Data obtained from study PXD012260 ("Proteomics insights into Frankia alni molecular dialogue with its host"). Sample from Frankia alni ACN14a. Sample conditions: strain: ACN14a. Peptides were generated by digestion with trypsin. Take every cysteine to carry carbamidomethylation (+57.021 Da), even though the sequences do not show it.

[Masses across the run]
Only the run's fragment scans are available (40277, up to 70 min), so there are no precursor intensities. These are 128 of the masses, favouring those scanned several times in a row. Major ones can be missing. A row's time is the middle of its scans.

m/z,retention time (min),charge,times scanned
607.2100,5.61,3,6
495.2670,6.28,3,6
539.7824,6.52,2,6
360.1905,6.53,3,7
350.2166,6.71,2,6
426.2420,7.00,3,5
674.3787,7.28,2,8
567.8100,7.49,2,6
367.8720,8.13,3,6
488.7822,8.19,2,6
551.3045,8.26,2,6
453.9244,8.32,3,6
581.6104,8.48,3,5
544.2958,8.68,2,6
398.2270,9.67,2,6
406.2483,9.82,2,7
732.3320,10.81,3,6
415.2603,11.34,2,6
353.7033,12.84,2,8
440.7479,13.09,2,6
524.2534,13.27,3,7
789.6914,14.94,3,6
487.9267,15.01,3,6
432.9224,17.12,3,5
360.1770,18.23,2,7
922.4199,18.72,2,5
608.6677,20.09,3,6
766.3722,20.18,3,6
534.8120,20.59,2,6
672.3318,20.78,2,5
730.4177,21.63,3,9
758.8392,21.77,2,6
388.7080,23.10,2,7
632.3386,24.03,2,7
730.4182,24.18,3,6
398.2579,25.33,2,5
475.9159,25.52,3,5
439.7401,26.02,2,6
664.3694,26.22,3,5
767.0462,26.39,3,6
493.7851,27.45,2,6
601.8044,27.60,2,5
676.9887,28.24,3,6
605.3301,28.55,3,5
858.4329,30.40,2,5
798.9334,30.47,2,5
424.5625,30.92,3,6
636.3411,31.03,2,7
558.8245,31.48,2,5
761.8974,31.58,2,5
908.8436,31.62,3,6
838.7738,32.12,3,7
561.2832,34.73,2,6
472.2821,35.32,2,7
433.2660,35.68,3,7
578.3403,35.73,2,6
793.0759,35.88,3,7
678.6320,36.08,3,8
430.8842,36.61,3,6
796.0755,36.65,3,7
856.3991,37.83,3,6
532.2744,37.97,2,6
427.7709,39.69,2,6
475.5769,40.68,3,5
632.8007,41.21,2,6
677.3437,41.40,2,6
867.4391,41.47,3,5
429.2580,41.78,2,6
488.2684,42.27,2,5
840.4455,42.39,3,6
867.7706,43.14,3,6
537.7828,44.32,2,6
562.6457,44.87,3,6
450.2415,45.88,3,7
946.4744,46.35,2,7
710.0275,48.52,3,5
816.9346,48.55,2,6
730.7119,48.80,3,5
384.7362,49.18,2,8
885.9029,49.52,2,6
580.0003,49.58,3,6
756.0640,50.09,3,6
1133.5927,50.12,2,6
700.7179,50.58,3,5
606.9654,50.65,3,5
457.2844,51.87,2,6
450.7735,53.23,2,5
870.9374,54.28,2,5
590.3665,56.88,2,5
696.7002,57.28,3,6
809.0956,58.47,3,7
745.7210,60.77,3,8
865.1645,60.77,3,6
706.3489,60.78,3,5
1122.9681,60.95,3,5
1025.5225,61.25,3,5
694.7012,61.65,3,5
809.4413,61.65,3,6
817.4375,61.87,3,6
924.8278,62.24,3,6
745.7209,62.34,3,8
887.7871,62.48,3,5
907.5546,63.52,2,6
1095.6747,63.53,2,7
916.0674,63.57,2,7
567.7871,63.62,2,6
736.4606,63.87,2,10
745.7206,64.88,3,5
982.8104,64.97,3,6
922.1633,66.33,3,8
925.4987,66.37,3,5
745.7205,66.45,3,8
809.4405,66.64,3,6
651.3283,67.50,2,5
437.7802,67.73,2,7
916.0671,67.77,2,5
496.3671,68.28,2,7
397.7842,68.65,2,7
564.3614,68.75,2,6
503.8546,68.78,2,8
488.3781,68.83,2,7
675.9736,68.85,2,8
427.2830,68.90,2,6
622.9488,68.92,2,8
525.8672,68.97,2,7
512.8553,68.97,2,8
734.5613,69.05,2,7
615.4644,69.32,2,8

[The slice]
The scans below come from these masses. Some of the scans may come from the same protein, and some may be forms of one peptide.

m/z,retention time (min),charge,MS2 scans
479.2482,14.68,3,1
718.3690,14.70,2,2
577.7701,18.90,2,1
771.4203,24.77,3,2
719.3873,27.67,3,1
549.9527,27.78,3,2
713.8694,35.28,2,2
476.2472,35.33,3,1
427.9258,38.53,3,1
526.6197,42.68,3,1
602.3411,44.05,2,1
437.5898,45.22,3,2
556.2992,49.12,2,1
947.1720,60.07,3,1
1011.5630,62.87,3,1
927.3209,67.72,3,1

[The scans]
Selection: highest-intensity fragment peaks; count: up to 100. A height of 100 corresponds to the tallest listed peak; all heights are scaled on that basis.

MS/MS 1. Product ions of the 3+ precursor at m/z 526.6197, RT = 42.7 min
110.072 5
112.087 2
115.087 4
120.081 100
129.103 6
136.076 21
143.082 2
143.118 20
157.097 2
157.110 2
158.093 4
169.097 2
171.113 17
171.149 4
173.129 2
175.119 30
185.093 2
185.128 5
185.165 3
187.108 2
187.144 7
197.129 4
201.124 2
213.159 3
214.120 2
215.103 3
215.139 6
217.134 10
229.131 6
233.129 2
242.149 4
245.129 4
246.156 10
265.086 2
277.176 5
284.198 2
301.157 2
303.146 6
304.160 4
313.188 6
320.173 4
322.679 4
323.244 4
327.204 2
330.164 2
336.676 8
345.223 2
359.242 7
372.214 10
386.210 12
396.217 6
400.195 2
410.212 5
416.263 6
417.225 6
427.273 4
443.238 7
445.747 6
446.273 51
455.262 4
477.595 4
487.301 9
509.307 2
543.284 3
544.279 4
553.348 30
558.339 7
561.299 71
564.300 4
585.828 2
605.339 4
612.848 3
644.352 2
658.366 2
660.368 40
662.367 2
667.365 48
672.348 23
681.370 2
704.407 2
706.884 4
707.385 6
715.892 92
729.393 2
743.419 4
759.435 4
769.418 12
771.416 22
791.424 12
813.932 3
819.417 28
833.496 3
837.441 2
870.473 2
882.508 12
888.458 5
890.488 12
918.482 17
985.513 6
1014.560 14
Proposed peptide: FPYRPSAVVDSIAR - 99%
Annotation: y1 = 175.119 | y2 = 246.156 | y3 = 359.242 | y4 = 446.273 | y5 = 561.299 | y6 = 660.368 | y7 = 759.435 | y10 = 1014.560 | y11 2+ = 585.828 | y12 2+ = 667.365 | y13 2+ = 715.892 | y13 3+ = 477.595 | b2 = 245.129 | b7 = 819.417 | b7 2+ = 410.212 | b8 = 918.482 | y1-H2O = 157.110 | y1-NH3 = 158.093 | y2-NH3 = 229.131 | y5-H2O = 543.284 | y5-NH3 = 544.279 | y12-H2O 2+ = 658.366 | y13-H2O 2+ = 706.884 | y13-NH3 2+ = 707.385 | a2 = 217.134 | a7 = 791.424 | a8 = 890.488 | int(AV-CO) = 143.118 | int(PS-CO) = 157.097 | int(AV) = 171.113 | int(SI-CO) = 173.129 | int(PS) = 185.093 | int(IA) = 185.128 | int(VD-CO) = 187.108 | int(SI) = 201.124 | int(VD) = 215.103 | int(YR) = 320.173 | int(PYR) = 417.225 | int(PYRPSA) = 672.348 | imm(R-NH3) = 112.087 | imm(F) = 120.081 | imm(Y) = 136.076
Probably co-isolated: GKLAELYGDAAAAGIR, 3+, precursor 525.95. Ions: y3 = 345.223 | y4 = 416.263 | y5 = 487.301 | y6 = 558.339

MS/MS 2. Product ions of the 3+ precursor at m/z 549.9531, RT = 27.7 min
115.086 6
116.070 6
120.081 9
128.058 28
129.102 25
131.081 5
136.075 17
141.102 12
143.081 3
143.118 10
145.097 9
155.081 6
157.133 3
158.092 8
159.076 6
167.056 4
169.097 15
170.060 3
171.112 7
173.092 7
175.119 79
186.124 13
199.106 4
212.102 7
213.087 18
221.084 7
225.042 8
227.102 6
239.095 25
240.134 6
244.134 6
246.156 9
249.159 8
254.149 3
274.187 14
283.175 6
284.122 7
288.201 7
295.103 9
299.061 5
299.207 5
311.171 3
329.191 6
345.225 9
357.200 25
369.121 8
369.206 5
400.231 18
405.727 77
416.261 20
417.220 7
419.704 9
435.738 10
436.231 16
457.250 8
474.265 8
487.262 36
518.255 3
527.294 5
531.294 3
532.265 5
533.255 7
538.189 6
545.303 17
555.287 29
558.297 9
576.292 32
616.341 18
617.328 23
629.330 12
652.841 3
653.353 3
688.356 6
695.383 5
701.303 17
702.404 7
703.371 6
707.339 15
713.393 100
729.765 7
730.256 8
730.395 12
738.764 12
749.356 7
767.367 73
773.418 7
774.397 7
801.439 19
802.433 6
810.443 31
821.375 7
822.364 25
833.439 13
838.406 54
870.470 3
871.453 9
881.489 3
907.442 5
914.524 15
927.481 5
Proposed peptide: ARTPEPDAPPAAALDR - 99%
Annotation: y1 = 175.119 | y4 = 474.265 | y5 = 545.303 | y6 = 616.341 | y7 = 713.393 | y7 2+ = 357.200 | y8 = 810.443 | y8 2+ = 405.727 | y9 = 881.489 | b3 = 329.191 | b5 = 555.287 | b7 = 767.367 | b8 = 838.406 | b8 2+ = 419.704 | y1-NH3 = 158.092 | y5-H2O = 527.294 | y7-H2O = 695.383 | b7-H2O = 749.356 | b8-NH3 = 821.375 | int(AA-CO) = 115.086 | int(AP-CO) = 141.102 | int(AA) = 143.081 | int(AP) = 169.097 | int(TP-CO) = 171.112 | int(TP) = 199.106 | int(PD) = 213.087 | int(PE) = 227.102 | int(PAA) = 240.134 | int(PDA) = 284.122 | int(PAAA) = 311.171
Probably co-isolated: ATGPGVVDEVR, 2+, precursor 550.29. Ions: b2 = 173.092 | y2 = 274.187 | y4 = 518.255 | y5 = 617.328 | y7 = 773.418 | y8 = 870.470

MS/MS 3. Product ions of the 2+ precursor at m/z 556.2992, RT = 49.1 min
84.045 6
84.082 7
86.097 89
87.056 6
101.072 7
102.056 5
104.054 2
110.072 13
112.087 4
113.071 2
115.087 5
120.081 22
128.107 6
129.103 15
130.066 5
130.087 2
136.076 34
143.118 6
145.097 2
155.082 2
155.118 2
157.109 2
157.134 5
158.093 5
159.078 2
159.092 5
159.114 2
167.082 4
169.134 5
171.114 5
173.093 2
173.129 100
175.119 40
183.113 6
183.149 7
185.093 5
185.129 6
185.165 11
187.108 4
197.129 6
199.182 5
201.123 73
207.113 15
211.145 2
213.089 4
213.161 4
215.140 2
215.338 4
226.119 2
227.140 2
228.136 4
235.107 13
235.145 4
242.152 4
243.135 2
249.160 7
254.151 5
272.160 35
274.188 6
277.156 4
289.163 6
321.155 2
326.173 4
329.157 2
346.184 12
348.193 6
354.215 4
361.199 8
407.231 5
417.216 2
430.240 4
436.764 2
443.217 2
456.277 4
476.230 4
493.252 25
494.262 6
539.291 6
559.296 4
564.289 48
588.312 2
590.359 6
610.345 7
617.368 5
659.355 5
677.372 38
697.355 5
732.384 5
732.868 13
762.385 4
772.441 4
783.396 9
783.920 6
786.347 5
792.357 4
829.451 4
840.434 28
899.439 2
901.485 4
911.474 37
Proposed peptide: SLAYLAFGNR - 99%
Annotation: y1 = 175.119 | y2 = 289.163 | y3 = 346.184 | y4 = 493.252 | y5 = 564.289 | y6 = 677.372 | y7 = 840.434 | y8 = 911.474 | b2 = 201.123 | b3 = 272.160 | y1-H2O = 157.109 | y1-NH3 = 158.093 | y3-NH3 = 329.157 | y4-NH3 = 476.230 | b2-H2O = 183.113 | b3-H2O = 254.151 | b4-H2O = 417.216 | a2 = 173.129 | int(LA-CO) = 157.134 | int(LA) = 185.129 | int(AY-CO) = 207.113 | int(AY) = 235.107 | int(YL-CO) = 249.160 | int(YL) = 277.156 | int(LAY) = 348.193 | imm(L/I) = 86.097 | imm(N) = 87.056 | imm(R-NH3) = 112.087 | imm(F) = 120.081 | imm(Y) = 136.076

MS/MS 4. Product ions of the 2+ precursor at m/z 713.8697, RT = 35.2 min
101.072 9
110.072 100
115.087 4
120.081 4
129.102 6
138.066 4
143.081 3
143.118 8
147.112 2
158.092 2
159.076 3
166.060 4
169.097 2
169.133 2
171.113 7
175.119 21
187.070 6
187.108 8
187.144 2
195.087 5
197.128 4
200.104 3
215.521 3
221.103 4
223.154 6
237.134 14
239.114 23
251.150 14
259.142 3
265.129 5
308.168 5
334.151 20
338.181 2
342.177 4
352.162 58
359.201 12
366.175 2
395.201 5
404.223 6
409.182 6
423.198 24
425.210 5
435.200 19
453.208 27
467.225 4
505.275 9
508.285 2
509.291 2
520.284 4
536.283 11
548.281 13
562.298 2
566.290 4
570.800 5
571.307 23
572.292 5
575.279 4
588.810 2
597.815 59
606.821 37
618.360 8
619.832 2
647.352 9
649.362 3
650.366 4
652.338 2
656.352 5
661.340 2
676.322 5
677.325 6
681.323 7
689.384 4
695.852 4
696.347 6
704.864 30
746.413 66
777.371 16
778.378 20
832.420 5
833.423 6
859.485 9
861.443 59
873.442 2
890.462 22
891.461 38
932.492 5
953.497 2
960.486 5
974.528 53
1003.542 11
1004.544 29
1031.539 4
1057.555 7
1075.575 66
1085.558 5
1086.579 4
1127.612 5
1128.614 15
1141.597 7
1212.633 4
Proposed peptide: DVHTIDGALTGATR - 99%
Annotation: y1 = 175.119 | y4 = 404.223 | y5 = 505.275 | y6 = 618.360 | y7 = 689.384 | y8 = 746.413 | y9 = 861.443 | y10 = 974.528 | y11 = 1075.575 | y12 = 1212.633 | y12 2+ = 606.821 | y13 2+ = 656.352 | b3 = 352.162 | b4 = 453.208 | b5 = 566.290 | b6 = 681.323 | y1-NH3 = 158.092 | y2-NH3 = 259.142 | y11-H2O = 1057.555 | y12-H2O 2+ = 597.815 | y13-H2O 2+ = 647.352 | b3-H2O = 334.151 | b4-H2O = 435.200 | b5-H2O = 548.281 | a2 = 187.108 | precursor-H2O 2+ = 704.864 | int(TG) = 159.076 | int(HT-H2O) = 221.103 | int(VH) = 237.134 | int(HT) = 239.114 | int(VHT) = 338.181 | int(HTID) = 467.225 | imm(H) = 110.072
Probably co-isolated: DAVHLLTTSEPSR, 2+, precursor 713.37. Ions: b2 = 187.070 | y3 = 359.201 | b4 = 423.198 | b5 = 536.283 | y5 = 575.279 | y6 = 676.322 | y7 = 777.371 | y8 = 890.462 | y9 = 1003.542

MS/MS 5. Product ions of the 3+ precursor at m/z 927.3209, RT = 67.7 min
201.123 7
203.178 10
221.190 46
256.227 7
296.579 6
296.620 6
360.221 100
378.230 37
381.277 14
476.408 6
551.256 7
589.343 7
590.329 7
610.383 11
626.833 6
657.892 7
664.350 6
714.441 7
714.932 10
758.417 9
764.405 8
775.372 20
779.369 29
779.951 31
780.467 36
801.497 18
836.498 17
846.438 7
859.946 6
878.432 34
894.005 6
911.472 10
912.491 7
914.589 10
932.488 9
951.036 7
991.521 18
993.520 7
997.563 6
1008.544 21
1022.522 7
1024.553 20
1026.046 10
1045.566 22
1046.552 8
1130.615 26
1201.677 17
Proposed peptide: unidentified

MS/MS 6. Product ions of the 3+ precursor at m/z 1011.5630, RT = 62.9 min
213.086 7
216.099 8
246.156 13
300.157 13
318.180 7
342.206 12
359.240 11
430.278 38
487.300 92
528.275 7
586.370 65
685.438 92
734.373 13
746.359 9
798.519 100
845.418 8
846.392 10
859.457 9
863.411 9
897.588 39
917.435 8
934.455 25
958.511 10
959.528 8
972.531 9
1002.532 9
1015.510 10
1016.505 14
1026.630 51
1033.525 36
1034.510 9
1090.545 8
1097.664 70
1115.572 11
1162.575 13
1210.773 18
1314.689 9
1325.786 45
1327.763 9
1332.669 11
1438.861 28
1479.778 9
Proposed peptide: unknown

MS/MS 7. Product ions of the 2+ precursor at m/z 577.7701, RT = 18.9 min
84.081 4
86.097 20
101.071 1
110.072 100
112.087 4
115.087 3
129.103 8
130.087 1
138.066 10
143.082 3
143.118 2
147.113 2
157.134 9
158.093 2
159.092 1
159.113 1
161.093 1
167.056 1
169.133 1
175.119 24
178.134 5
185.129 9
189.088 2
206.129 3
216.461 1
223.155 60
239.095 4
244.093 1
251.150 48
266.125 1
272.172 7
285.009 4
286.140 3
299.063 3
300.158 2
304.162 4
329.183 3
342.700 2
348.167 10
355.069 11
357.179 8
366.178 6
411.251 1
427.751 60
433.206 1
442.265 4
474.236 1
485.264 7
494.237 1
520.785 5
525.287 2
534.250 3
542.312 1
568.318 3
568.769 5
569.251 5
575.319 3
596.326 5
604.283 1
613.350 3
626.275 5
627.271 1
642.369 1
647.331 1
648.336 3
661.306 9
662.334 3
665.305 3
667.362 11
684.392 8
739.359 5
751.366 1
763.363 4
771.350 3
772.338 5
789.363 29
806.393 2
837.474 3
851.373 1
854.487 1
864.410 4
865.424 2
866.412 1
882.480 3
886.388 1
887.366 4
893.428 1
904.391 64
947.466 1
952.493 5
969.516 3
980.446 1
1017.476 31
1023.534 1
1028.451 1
Proposed peptide: HLDQGNWER - 99%
Annotation: y1 = 175.119 | y2 = 304.162 | y4 = 604.283 | y5 = 661.306 | y6 = 789.363 | y7 = 904.391 | y8 = 1017.476 | b2 = 251.150 | b3 = 366.178 | b4 = 494.237 | b6 = 665.305 | b7 = 851.373 | y1-NH3 = 158.093 | y6-H2O = 771.350 | y6-NH3 = 772.338 | y7-H2O = 886.388 | y7-NH3 = 887.366 | b3-H2O = 348.167 | a2 = 223.155 | precursor-H2O 2+ = 568.769 | int(DQ) = 244.093 | int(LDQ) = 357.179 | imm(L/I) = 86.097 | imm(Q) = 101.071 | imm(H) = 110.072 | imm(R-NH3) = 112.087 | imm(W) = 159.092
Probably co-isolated: TMGHAGAIVSGSSGTAQAK, 3+, precursor 577.62. Ions: y1 = 147.113 | y6 = 575.319 | b7 = 626.275 | b8 = 739.359 | y10 = 893.428

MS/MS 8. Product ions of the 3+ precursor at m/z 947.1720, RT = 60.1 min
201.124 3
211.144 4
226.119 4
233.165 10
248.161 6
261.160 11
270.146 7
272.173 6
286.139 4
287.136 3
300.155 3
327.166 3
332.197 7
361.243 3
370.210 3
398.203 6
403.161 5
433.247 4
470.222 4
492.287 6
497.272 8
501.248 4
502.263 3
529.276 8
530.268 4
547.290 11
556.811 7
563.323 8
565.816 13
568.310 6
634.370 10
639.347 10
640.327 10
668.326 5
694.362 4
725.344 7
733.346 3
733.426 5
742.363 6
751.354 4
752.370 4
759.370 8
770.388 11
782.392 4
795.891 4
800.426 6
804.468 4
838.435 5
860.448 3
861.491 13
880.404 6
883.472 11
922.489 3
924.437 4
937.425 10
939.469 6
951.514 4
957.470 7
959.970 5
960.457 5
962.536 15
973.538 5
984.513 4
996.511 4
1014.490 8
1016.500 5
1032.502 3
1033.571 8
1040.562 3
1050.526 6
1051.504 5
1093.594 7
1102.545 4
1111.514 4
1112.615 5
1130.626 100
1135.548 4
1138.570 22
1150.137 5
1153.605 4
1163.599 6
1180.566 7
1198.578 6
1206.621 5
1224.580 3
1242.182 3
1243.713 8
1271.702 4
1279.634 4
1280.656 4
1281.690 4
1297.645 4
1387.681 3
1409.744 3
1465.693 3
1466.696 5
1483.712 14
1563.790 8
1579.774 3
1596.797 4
Proposed peptide: FIATNPDPTGPSVEGLLPATGAVAAMITK - 99%
Annotation: y2 = 248.161 | y3 = 361.243 | y4 = 492.287 | y5 = 563.323 | y7 = 733.426 | y8 = 804.468 | y9 = 861.491 | y10 = 962.536 | y11 = 1033.571 | y12 = 1130.626 | y12 2+ = 565.816 | y13 = 1243.713 | y27 3+ = 860.448 | b2 = 261.160 | b3 = 332.197 | b4 = 433.247 | b5 = 547.290 | b7 = 759.370 | b9 = 957.470 | b10 = 1014.490 | b12 = 1198.578 | b13 = 1297.645 | b15 = 1483.712 | b16 = 1596.797 | y12-H2O = 1112.615 | y12-H2O 2+ = 556.811 | b5-H2O = 529.276 | b5-NH3 = 530.268 | b12-H2O = 1180.566 | b13-H2O = 1279.634 | b15-H2O = 1465.693 | b15-NH3 = 1466.696 | b16-NH3 = 1579.774 | a2 = 233.165 | int(LP) = 211.144 | int(PAT) = 270.146 | int(VEG) = 286.139 | int(ATN) = 287.136 | int(EGL) = 300.155 | int(PATG) = 327.166 | int(PATGA) = 398.203 | int(PSVEG) = 470.222 | int(PATGAV) = 497.272

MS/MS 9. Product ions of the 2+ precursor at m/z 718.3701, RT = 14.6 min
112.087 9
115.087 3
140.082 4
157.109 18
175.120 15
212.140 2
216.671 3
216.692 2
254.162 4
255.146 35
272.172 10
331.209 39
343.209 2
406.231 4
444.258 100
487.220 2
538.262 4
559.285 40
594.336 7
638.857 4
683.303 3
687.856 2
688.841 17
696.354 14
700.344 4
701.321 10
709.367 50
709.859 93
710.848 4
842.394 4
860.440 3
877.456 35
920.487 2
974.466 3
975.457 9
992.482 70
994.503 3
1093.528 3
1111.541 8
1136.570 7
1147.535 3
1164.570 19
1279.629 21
Proposed peptide: RPAPTAPADDTAPR - 99%
Annotation: y1 = 175.120 | y2 = 272.172 | y3 = 343.209 | y4 = 444.258 | y5 = 559.285 | y11 = 1111.541 | y13 = 1279.629 | b2 = 254.162 | b6 = 594.336 | b9 = 877.456 | b10 = 992.482 | b11 = 1093.528 | b12 = 1164.570 | y1-H2O = 157.109 | y2-NH3 = 255.146 | b10-H2O = 974.466 | b10-NH3 = 975.457 | b11-H2O 2+ = 538.262 | b12-NH3 = 1147.535 | a12 = 1136.570 | precursor-H2O 2+ = 709.367 | precursor-NH3 2+ = 709.859 | imm(R-NH3) = 112.087

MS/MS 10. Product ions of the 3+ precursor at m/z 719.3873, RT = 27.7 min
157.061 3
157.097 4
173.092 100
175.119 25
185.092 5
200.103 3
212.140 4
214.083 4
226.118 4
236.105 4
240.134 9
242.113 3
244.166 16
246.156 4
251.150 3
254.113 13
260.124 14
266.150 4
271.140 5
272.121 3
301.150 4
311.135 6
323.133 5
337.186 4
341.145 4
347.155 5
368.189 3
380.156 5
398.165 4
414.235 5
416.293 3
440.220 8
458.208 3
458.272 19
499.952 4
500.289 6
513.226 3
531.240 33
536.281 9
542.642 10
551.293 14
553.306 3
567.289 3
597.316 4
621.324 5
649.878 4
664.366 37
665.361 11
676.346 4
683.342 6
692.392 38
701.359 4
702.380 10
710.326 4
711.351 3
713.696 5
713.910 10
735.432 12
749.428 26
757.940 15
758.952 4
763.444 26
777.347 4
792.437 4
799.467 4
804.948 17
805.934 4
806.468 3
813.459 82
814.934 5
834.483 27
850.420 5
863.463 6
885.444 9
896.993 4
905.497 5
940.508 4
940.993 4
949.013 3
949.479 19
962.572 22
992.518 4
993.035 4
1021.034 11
Proposed peptide: KGDLHLVAKPPAAGAAQPSSSGP - 99%
Annotation: y2 = 173.092 | y3 = 260.124 | y4 = 347.155 | y6 = 531.240 | b3 = 301.150 | b4 = 414.235 | b5 = 551.293 | b6 = 664.366 | b7 = 763.444 | b8 = 834.483 | b9 = 962.572 | b13 2+ = 649.878 | b15 2+ = 713.910 | b16 2+ = 749.428 | b17 2+ = 813.459 | b19 2+ = 905.497 | b20 2+ = 949.013 | b21 2+ = 992.518 | b22 2+ = 1021.034 | y3-H2O = 242.113 | y6-H2O = 513.226 | b17-NH3 2+ = 804.948 | b19-NH3 2+ = 896.993 | b20-NH3 2+ = 940.508 | int(PS-CO) = 157.097 | int(PS) = 185.092 | int(AQ) = 200.103 | int(QP) = 226.118 | int(PAA) = 240.134 | int(LH) = 251.150 | int(PSS-H2O) = 254.113 | int(PPA) = 266.150 | int(AAQ) = 271.140 | int(PSS) = 272.121 | int(PPAA) = 337.186 | int(AAQP) = 368.189

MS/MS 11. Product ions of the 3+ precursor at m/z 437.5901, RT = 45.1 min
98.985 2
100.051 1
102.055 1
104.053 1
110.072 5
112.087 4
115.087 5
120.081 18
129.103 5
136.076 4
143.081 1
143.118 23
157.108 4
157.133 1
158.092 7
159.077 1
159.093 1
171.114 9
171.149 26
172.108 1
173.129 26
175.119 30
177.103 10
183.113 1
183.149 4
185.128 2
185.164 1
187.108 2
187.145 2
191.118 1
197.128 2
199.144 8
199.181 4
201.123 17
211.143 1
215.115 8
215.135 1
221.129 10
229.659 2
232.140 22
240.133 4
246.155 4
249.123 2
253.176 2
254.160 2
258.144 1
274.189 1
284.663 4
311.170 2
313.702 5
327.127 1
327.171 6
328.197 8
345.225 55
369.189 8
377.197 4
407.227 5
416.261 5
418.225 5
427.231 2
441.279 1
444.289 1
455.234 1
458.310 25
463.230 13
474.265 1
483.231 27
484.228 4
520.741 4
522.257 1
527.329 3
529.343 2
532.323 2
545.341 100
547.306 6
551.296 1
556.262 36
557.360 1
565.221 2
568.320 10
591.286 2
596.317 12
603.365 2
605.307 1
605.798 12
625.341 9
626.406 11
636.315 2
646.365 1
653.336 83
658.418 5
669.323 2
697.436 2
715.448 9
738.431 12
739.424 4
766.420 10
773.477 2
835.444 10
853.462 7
Proposed peptide: RPDGGLGISLLGR - 99%
Annotation: y1 = 175.119 | y2 = 232.140 | y3 = 345.225 | y4 = 458.310 | y4 2+ = 229.659 | y5 = 545.341 | y6 = 658.418 | y7 = 715.448 | b2 = 254.160 | b3 = 369.189 | b5 = 483.231 | b6 = 596.317 | b7 = 653.336 | b7 2+ = 327.171 | b8 = 766.420 | b9 = 853.462 | b9 2+ = 427.231 | y1-H2O = 157.108 | y1-NH3 = 158.092 | y2-NH3 = 215.115 | y3-NH3 = 328.197 | y4-NH3 = 441.279 | y5-H2O = 527.329 | y7-H2O = 697.436 | b7-NH3 = 636.315 | b9-H2O = 835.444 | b9-H2O 2+ = 418.225 | a5 = 455.234 | a6 = 568.320 | a7 = 625.341 | a8 = 738.431 | int(GL-CO) = 143.118 | int(GL) = 171.114 | int(IS-CO) = 173.129 | int(IS-H2O) = 183.113 | int(IS) = 201.123 | int(GIS-H2O) = 240.133 | int(GIS) = 258.144 | int(PDGG) = 327.127 | imm(R-NH3) = 112.087

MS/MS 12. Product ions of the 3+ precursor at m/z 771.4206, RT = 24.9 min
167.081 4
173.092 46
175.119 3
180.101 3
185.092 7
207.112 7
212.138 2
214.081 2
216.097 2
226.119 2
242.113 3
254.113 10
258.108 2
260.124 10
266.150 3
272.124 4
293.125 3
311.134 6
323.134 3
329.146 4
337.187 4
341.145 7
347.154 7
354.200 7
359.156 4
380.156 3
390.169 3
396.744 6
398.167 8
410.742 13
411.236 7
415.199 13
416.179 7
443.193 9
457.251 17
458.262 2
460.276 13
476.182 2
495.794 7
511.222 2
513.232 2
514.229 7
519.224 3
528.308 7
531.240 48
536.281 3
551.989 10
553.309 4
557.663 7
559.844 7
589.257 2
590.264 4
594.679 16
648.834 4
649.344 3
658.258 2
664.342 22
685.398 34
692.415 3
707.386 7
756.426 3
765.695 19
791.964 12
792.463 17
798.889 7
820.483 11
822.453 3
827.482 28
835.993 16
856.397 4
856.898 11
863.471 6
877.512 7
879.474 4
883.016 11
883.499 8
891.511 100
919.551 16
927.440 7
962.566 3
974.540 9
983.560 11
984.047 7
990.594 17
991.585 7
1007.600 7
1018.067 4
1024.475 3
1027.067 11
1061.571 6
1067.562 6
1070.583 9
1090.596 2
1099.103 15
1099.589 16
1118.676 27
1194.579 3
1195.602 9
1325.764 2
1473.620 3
Relative to scan 10, the neutral mass is about 156.10 Da heavier. Shared peaks include that scan's y2, y3, y4 and y6. Moved by the same mass: that scan's b3 to 457.251 (b4 here), b5 to 707.386 (b6 here), b6 to 820.483 (b7 here), b7 to 919.551 (b8 here), b8 to 990.594 (b9 here).
Proposed peptide: RKGDLHLVAKPPAAGAAQPSSSGP - 99%
Annotation: y2 = 173.092 | y3 = 260.124 | y4 = 347.154 | y6 = 531.240 | y14 = 1194.579 | b4 = 457.251 | b6 = 707.386 | b6 2+ = 354.200 | b7 = 820.483 | b7 2+ = 410.742 | b8 = 919.551 | b8 2+ = 460.276 | b9 = 990.594 | b9 2+ = 495.794 | b10 = 1118.676 | b10 2+ = 559.844 | b13 2+ = 692.415 | b16 2+ = 791.964 | b17 2+ = 827.482 | b18 2+ = 891.511 | b20 2+ = 983.560 | b21 2+ = 1027.067 | b22 2+ = 1070.583 | b23 2+ = 1099.103 | y3-H2O = 242.113 | y4-H2O = 329.146 | y5-H2O = 416.179 | y6-H2O = 513.232 | b5-NH3 = 553.309 | b20-H2O 2+ = 974.540 | b21-H2O 2+ = 1018.067 | b22-H2O 2+ = 1061.571 | int(PS-H2O) = 167.081 | int(PS) = 185.092 | int(QP) = 226.119 | int(PSS-H2O) = 254.113 | int(PPA) = 266.150 | int(PSS) = 272.124 | int(PPAA) = 337.187 | int(PSSS) = 359.156 | b16 2+ iso1 = 792.463

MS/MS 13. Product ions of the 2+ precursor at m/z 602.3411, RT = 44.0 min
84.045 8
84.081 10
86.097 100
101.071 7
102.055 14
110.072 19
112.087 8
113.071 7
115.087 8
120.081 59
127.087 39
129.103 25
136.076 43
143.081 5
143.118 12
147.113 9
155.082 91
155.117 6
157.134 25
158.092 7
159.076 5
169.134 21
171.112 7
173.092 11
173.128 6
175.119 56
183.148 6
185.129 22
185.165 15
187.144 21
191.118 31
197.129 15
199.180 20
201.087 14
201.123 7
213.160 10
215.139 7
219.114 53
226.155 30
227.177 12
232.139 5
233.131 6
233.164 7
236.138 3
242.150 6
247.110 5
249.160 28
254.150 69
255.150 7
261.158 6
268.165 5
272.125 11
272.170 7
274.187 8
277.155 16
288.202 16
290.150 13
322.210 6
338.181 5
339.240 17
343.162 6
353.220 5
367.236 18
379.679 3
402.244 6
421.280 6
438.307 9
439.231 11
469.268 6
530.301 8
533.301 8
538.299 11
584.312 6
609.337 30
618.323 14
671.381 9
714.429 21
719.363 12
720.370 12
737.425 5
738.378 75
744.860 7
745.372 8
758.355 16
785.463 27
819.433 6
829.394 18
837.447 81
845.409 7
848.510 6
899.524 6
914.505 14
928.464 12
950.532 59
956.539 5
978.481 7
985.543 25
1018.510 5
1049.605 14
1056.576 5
Proposed peptide: GPVLVEAVTYR - 99%
Annotation: y1 = 175.119 | y2 = 338.181 | y3 = 439.231 | y4 = 538.299 | y5 = 609.337 | y6 = 738.378 | y7 = 837.447 | y8 = 950.532 | y9 = 1049.605 | b2 = 155.082 | b3 = 254.150 | b4 = 367.236 | y1-NH3 = 158.092 | y6-H2O = 720.370 | y7-H2O = 819.433 | b3-H2O = 236.138 | a2 = 127.087 | a3 = 226.155 | a4 = 339.240 | int(AV-CO) = 143.118 | int(PV-CO) = 169.134 | int(AV) = 171.112 | int(EA-CO) = 173.092 | int(VT-CO) = 173.128 | int(VL-CO) = 185.165 | int(PV) = 197.129 | int(EA) = 201.087 | int(VT) = 201.123 | int(VL) = 213.160 | imm(E-H2O) = 84.045 | imm(L/I) = 86.097 | imm(E) = 102.055 | imm(R-NH3) = 112.087 | imm(Y) = 136.076
Probably co-isolated: FAAEALAQNLR, 2+, precursor 602.33. Ions: b2 = 219.114 | y2 = 288.202 | b3 = 290.150 | y3 = 402.244 | y6 = 714.429 | y7 = 785.463 | y8 = 914.505 | y9 = 985.543 | y10 = 1056.576

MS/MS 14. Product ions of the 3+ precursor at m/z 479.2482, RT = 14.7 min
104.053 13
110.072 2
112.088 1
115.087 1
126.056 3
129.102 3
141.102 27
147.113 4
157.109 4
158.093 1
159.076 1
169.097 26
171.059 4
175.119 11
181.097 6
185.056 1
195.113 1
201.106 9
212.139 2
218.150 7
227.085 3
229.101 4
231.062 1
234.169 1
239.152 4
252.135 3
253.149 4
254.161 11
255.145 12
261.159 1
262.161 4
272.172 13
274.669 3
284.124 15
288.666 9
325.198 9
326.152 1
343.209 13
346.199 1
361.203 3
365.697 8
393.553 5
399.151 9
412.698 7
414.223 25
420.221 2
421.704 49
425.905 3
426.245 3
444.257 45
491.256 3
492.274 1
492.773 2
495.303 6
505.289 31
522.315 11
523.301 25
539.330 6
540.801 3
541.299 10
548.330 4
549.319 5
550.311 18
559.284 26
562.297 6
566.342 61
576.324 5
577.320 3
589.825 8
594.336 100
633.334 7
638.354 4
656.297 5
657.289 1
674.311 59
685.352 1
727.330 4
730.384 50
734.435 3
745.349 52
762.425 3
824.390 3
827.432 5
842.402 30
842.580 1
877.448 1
The same neutral mass as scan 9, at another charge and at about the same time. Shared peaks include that scan's b2, b6, b9, y1, y2, y3, y4 and y5.
Proposed peptide: RPAPTAPADDTAPR - 99%
Annotation: y1 = 175.119 | y2 = 272.172 | y3 = 343.209 | y4 = 444.257 | y5 = 559.284 | y6 = 674.311 | y7 = 745.349 | y8 = 842.402 | y8 2+ = 421.704 | b2 = 254.161 | b3 = 325.198 | b5 = 523.301 | b6 = 594.336 | b7 2+ = 346.199 | b8 = 762.425 | b9 = 877.448 | y1-H2O = 157.109 | y1-NH3 = 158.093 | y2-NH3 = 255.145 | y4-H2O = 426.245 | y6-H2O = 656.297 | y6-NH3 = 657.289 | y8-H2O = 824.390 | y8-H2O 2+ = 412.698 | b5-H2O = 505.289 | b5-H2O 2+ = 253.149 | b6-H2O = 576.324 | b6-H2O 2+ = 288.666 | a5 = 495.303 | a6 = 566.342 | a8 = 734.435 | int(PA-CO) = 141.102 | int(PA) = 169.097 | int(DD) = 231.062 | int(PAD) = 284.124 | int(PADD) = 399.151 | imm(R-NH3) = 112.088

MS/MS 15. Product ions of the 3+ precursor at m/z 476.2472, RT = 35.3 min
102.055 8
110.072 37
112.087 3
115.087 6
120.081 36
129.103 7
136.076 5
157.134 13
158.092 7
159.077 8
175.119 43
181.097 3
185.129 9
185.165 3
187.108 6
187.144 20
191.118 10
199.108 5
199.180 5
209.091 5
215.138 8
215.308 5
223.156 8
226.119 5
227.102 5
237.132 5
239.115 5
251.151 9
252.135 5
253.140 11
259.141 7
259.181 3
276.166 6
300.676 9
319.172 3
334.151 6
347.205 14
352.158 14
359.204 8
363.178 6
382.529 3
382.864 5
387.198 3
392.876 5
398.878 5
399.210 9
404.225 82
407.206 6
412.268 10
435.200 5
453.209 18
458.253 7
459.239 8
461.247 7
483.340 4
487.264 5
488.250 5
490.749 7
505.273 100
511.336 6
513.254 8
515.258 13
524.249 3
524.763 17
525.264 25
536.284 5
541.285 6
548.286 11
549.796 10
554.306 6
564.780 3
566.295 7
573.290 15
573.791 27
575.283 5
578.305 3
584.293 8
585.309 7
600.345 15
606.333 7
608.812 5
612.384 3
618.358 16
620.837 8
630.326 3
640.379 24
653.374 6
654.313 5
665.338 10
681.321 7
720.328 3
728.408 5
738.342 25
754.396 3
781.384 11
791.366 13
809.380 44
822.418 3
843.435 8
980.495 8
The same neutral mass as scan 4, in a different charge state and at about the same time. Shared peaks include that scan's b3, b4, b5, b6, y1, y4, y5 and y6.
Proposed peptide: DVHTIDGALTGATR - 99%
Annotation: y1 = 175.119 | y2 = 276.166 | y3 = 347.205 | y4 = 404.225 | y5 = 505.273 | y5 2+ = 253.140 | y6 = 618.358 | b3 = 352.158 | b4 = 453.209 | b5 = 566.295 | b6 = 681.321 | b7 = 738.342 | b8 = 809.380 | y1-NH3 = 158.092 | y2-NH3 = 259.141 | y4-NH3 = 387.198 | y5-H2O = 487.264 | y5-NH3 = 488.250 | y6-H2O = 600.345 | y6-H2O 2+ = 300.676 | y8-H2O = 728.408 | y9-H2O = 843.435 | b3-H2O = 334.151 | b4-H2O = 435.200 | b5-H2O = 548.286 | b7-H2O = 720.328 | b8-H2O = 791.366 | a2 = 187.108 | a8 = 781.384 | int(AL-CO) = 157.134 | int(TG) = 159.077 | int(AL) = 185.129 | int(TI-CO) = 187.144 | int(TI) = 215.138 | int(VH) = 237.132 | int(HT) = 239.115 | imm(H) = 110.072 | imm(R-NH3) = 112.087

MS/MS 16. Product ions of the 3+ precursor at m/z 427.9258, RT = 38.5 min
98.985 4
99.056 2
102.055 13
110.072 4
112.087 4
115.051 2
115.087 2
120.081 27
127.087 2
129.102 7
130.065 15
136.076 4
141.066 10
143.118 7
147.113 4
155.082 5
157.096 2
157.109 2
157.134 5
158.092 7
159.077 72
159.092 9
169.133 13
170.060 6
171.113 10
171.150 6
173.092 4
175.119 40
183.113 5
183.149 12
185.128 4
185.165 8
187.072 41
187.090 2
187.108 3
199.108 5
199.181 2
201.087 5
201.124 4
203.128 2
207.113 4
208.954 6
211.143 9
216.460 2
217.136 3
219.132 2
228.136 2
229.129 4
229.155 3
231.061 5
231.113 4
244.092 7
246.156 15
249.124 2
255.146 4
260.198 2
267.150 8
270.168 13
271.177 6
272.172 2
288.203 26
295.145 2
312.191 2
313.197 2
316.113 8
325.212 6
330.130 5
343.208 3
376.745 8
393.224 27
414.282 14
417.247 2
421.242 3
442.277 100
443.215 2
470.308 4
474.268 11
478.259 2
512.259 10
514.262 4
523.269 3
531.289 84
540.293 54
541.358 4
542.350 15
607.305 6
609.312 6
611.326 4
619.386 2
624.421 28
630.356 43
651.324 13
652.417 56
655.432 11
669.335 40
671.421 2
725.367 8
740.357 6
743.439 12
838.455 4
Proposed peptide: RVSVPLVGGEIR - 99%
Annotation: y1 = 175.119 | y2 = 288.203 | y3 = 417.247 | y4 = 474.268 | y5 = 531.289 | y6 = 630.356 | y7 = 743.439 | b3 = 343.208 | b4 = 442.277 | b5 2+ = 270.168 | b6 = 652.417 | y1-H2O = 157.109 | y1-NH3 = 158.092 | y2-NH3 = 271.177 | y5-NH3 = 514.262 | a4 = 414.282 | a6 = 624.421 | int(GGE) = 244.092 | imm(E) = 102.055 | imm(R-NH3) = 112.087

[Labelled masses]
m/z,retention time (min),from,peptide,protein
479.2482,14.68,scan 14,RPAPTAPADDTAPR,nagD
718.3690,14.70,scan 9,RPAPTAPADDTAPR,nagD
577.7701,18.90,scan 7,HLDQGNWER,SnoaL-like domain-containing protein (Q0RQX8)
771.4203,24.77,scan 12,RKGDLHLVAKPPAAGAAQPSSSGP,SnoaL-like domain-containing protein (Q0RQX8)
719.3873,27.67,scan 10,KGDLHLVAKPPAAGAAQPSSSGP,SnoaL-like domain-containing protein (Q0RQX8)
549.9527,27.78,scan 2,ARTPEPDAPPAAALDR,"Pyruvate dehydrogenase E1 component, alpha subunit (Q0RUI6)"
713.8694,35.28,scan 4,DVHTIDGALTGATR,nagD
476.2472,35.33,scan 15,DVHTIDGALTGATR,nagD
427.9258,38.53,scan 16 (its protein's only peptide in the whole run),RVSVPLVGGEIR,FHA domain-containing protein (Q0RQB8) (rests on one peptide)
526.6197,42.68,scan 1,FPYRPSAVVDSIAR,nagD
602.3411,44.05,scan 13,GPVLVEAVTYR,"Pyruvate dehydrogenase E1 component, alpha subunit (Q0RUI6)"
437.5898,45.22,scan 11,RPDGGLGISLLGR,SnoaL-like domain-containing protein (Q0RQX8)
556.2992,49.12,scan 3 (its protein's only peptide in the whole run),SLAYLAFGNR,Glucosyl-3-phosphoglycerate synthase (Q0RBX8) (rests on one peptide)
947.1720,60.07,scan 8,FIATNPDPTGPSVEGLLPATGAVAAMITK,nagD
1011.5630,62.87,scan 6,unknown,-
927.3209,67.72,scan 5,unknown,-

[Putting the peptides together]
- Scans 1, 4, 8, 9, 14 and 15: 4 peptides of N-acetylglucosamine-6-phosphate deacetylase (nagD, Q0RCK1). These scans cover residues 161-189, 257-270 and 276-303 of its 308 residues.
- Scans 2 and 13: 2 peptides of Pyruvate dehydrogenase E1 component, alpha subunit (FRAAL0071, Q0RUI6). These scans cover residues 24-39 and 287-297 of its 431 residues.
- Scans 7, 10, 11 and 12: 4 peptides of SnoaL-like domain-containing protein (FRAAL1386, Q0RQX8). These scans cover residues 8-16, 84-96 and 113-136 of its 136 residues.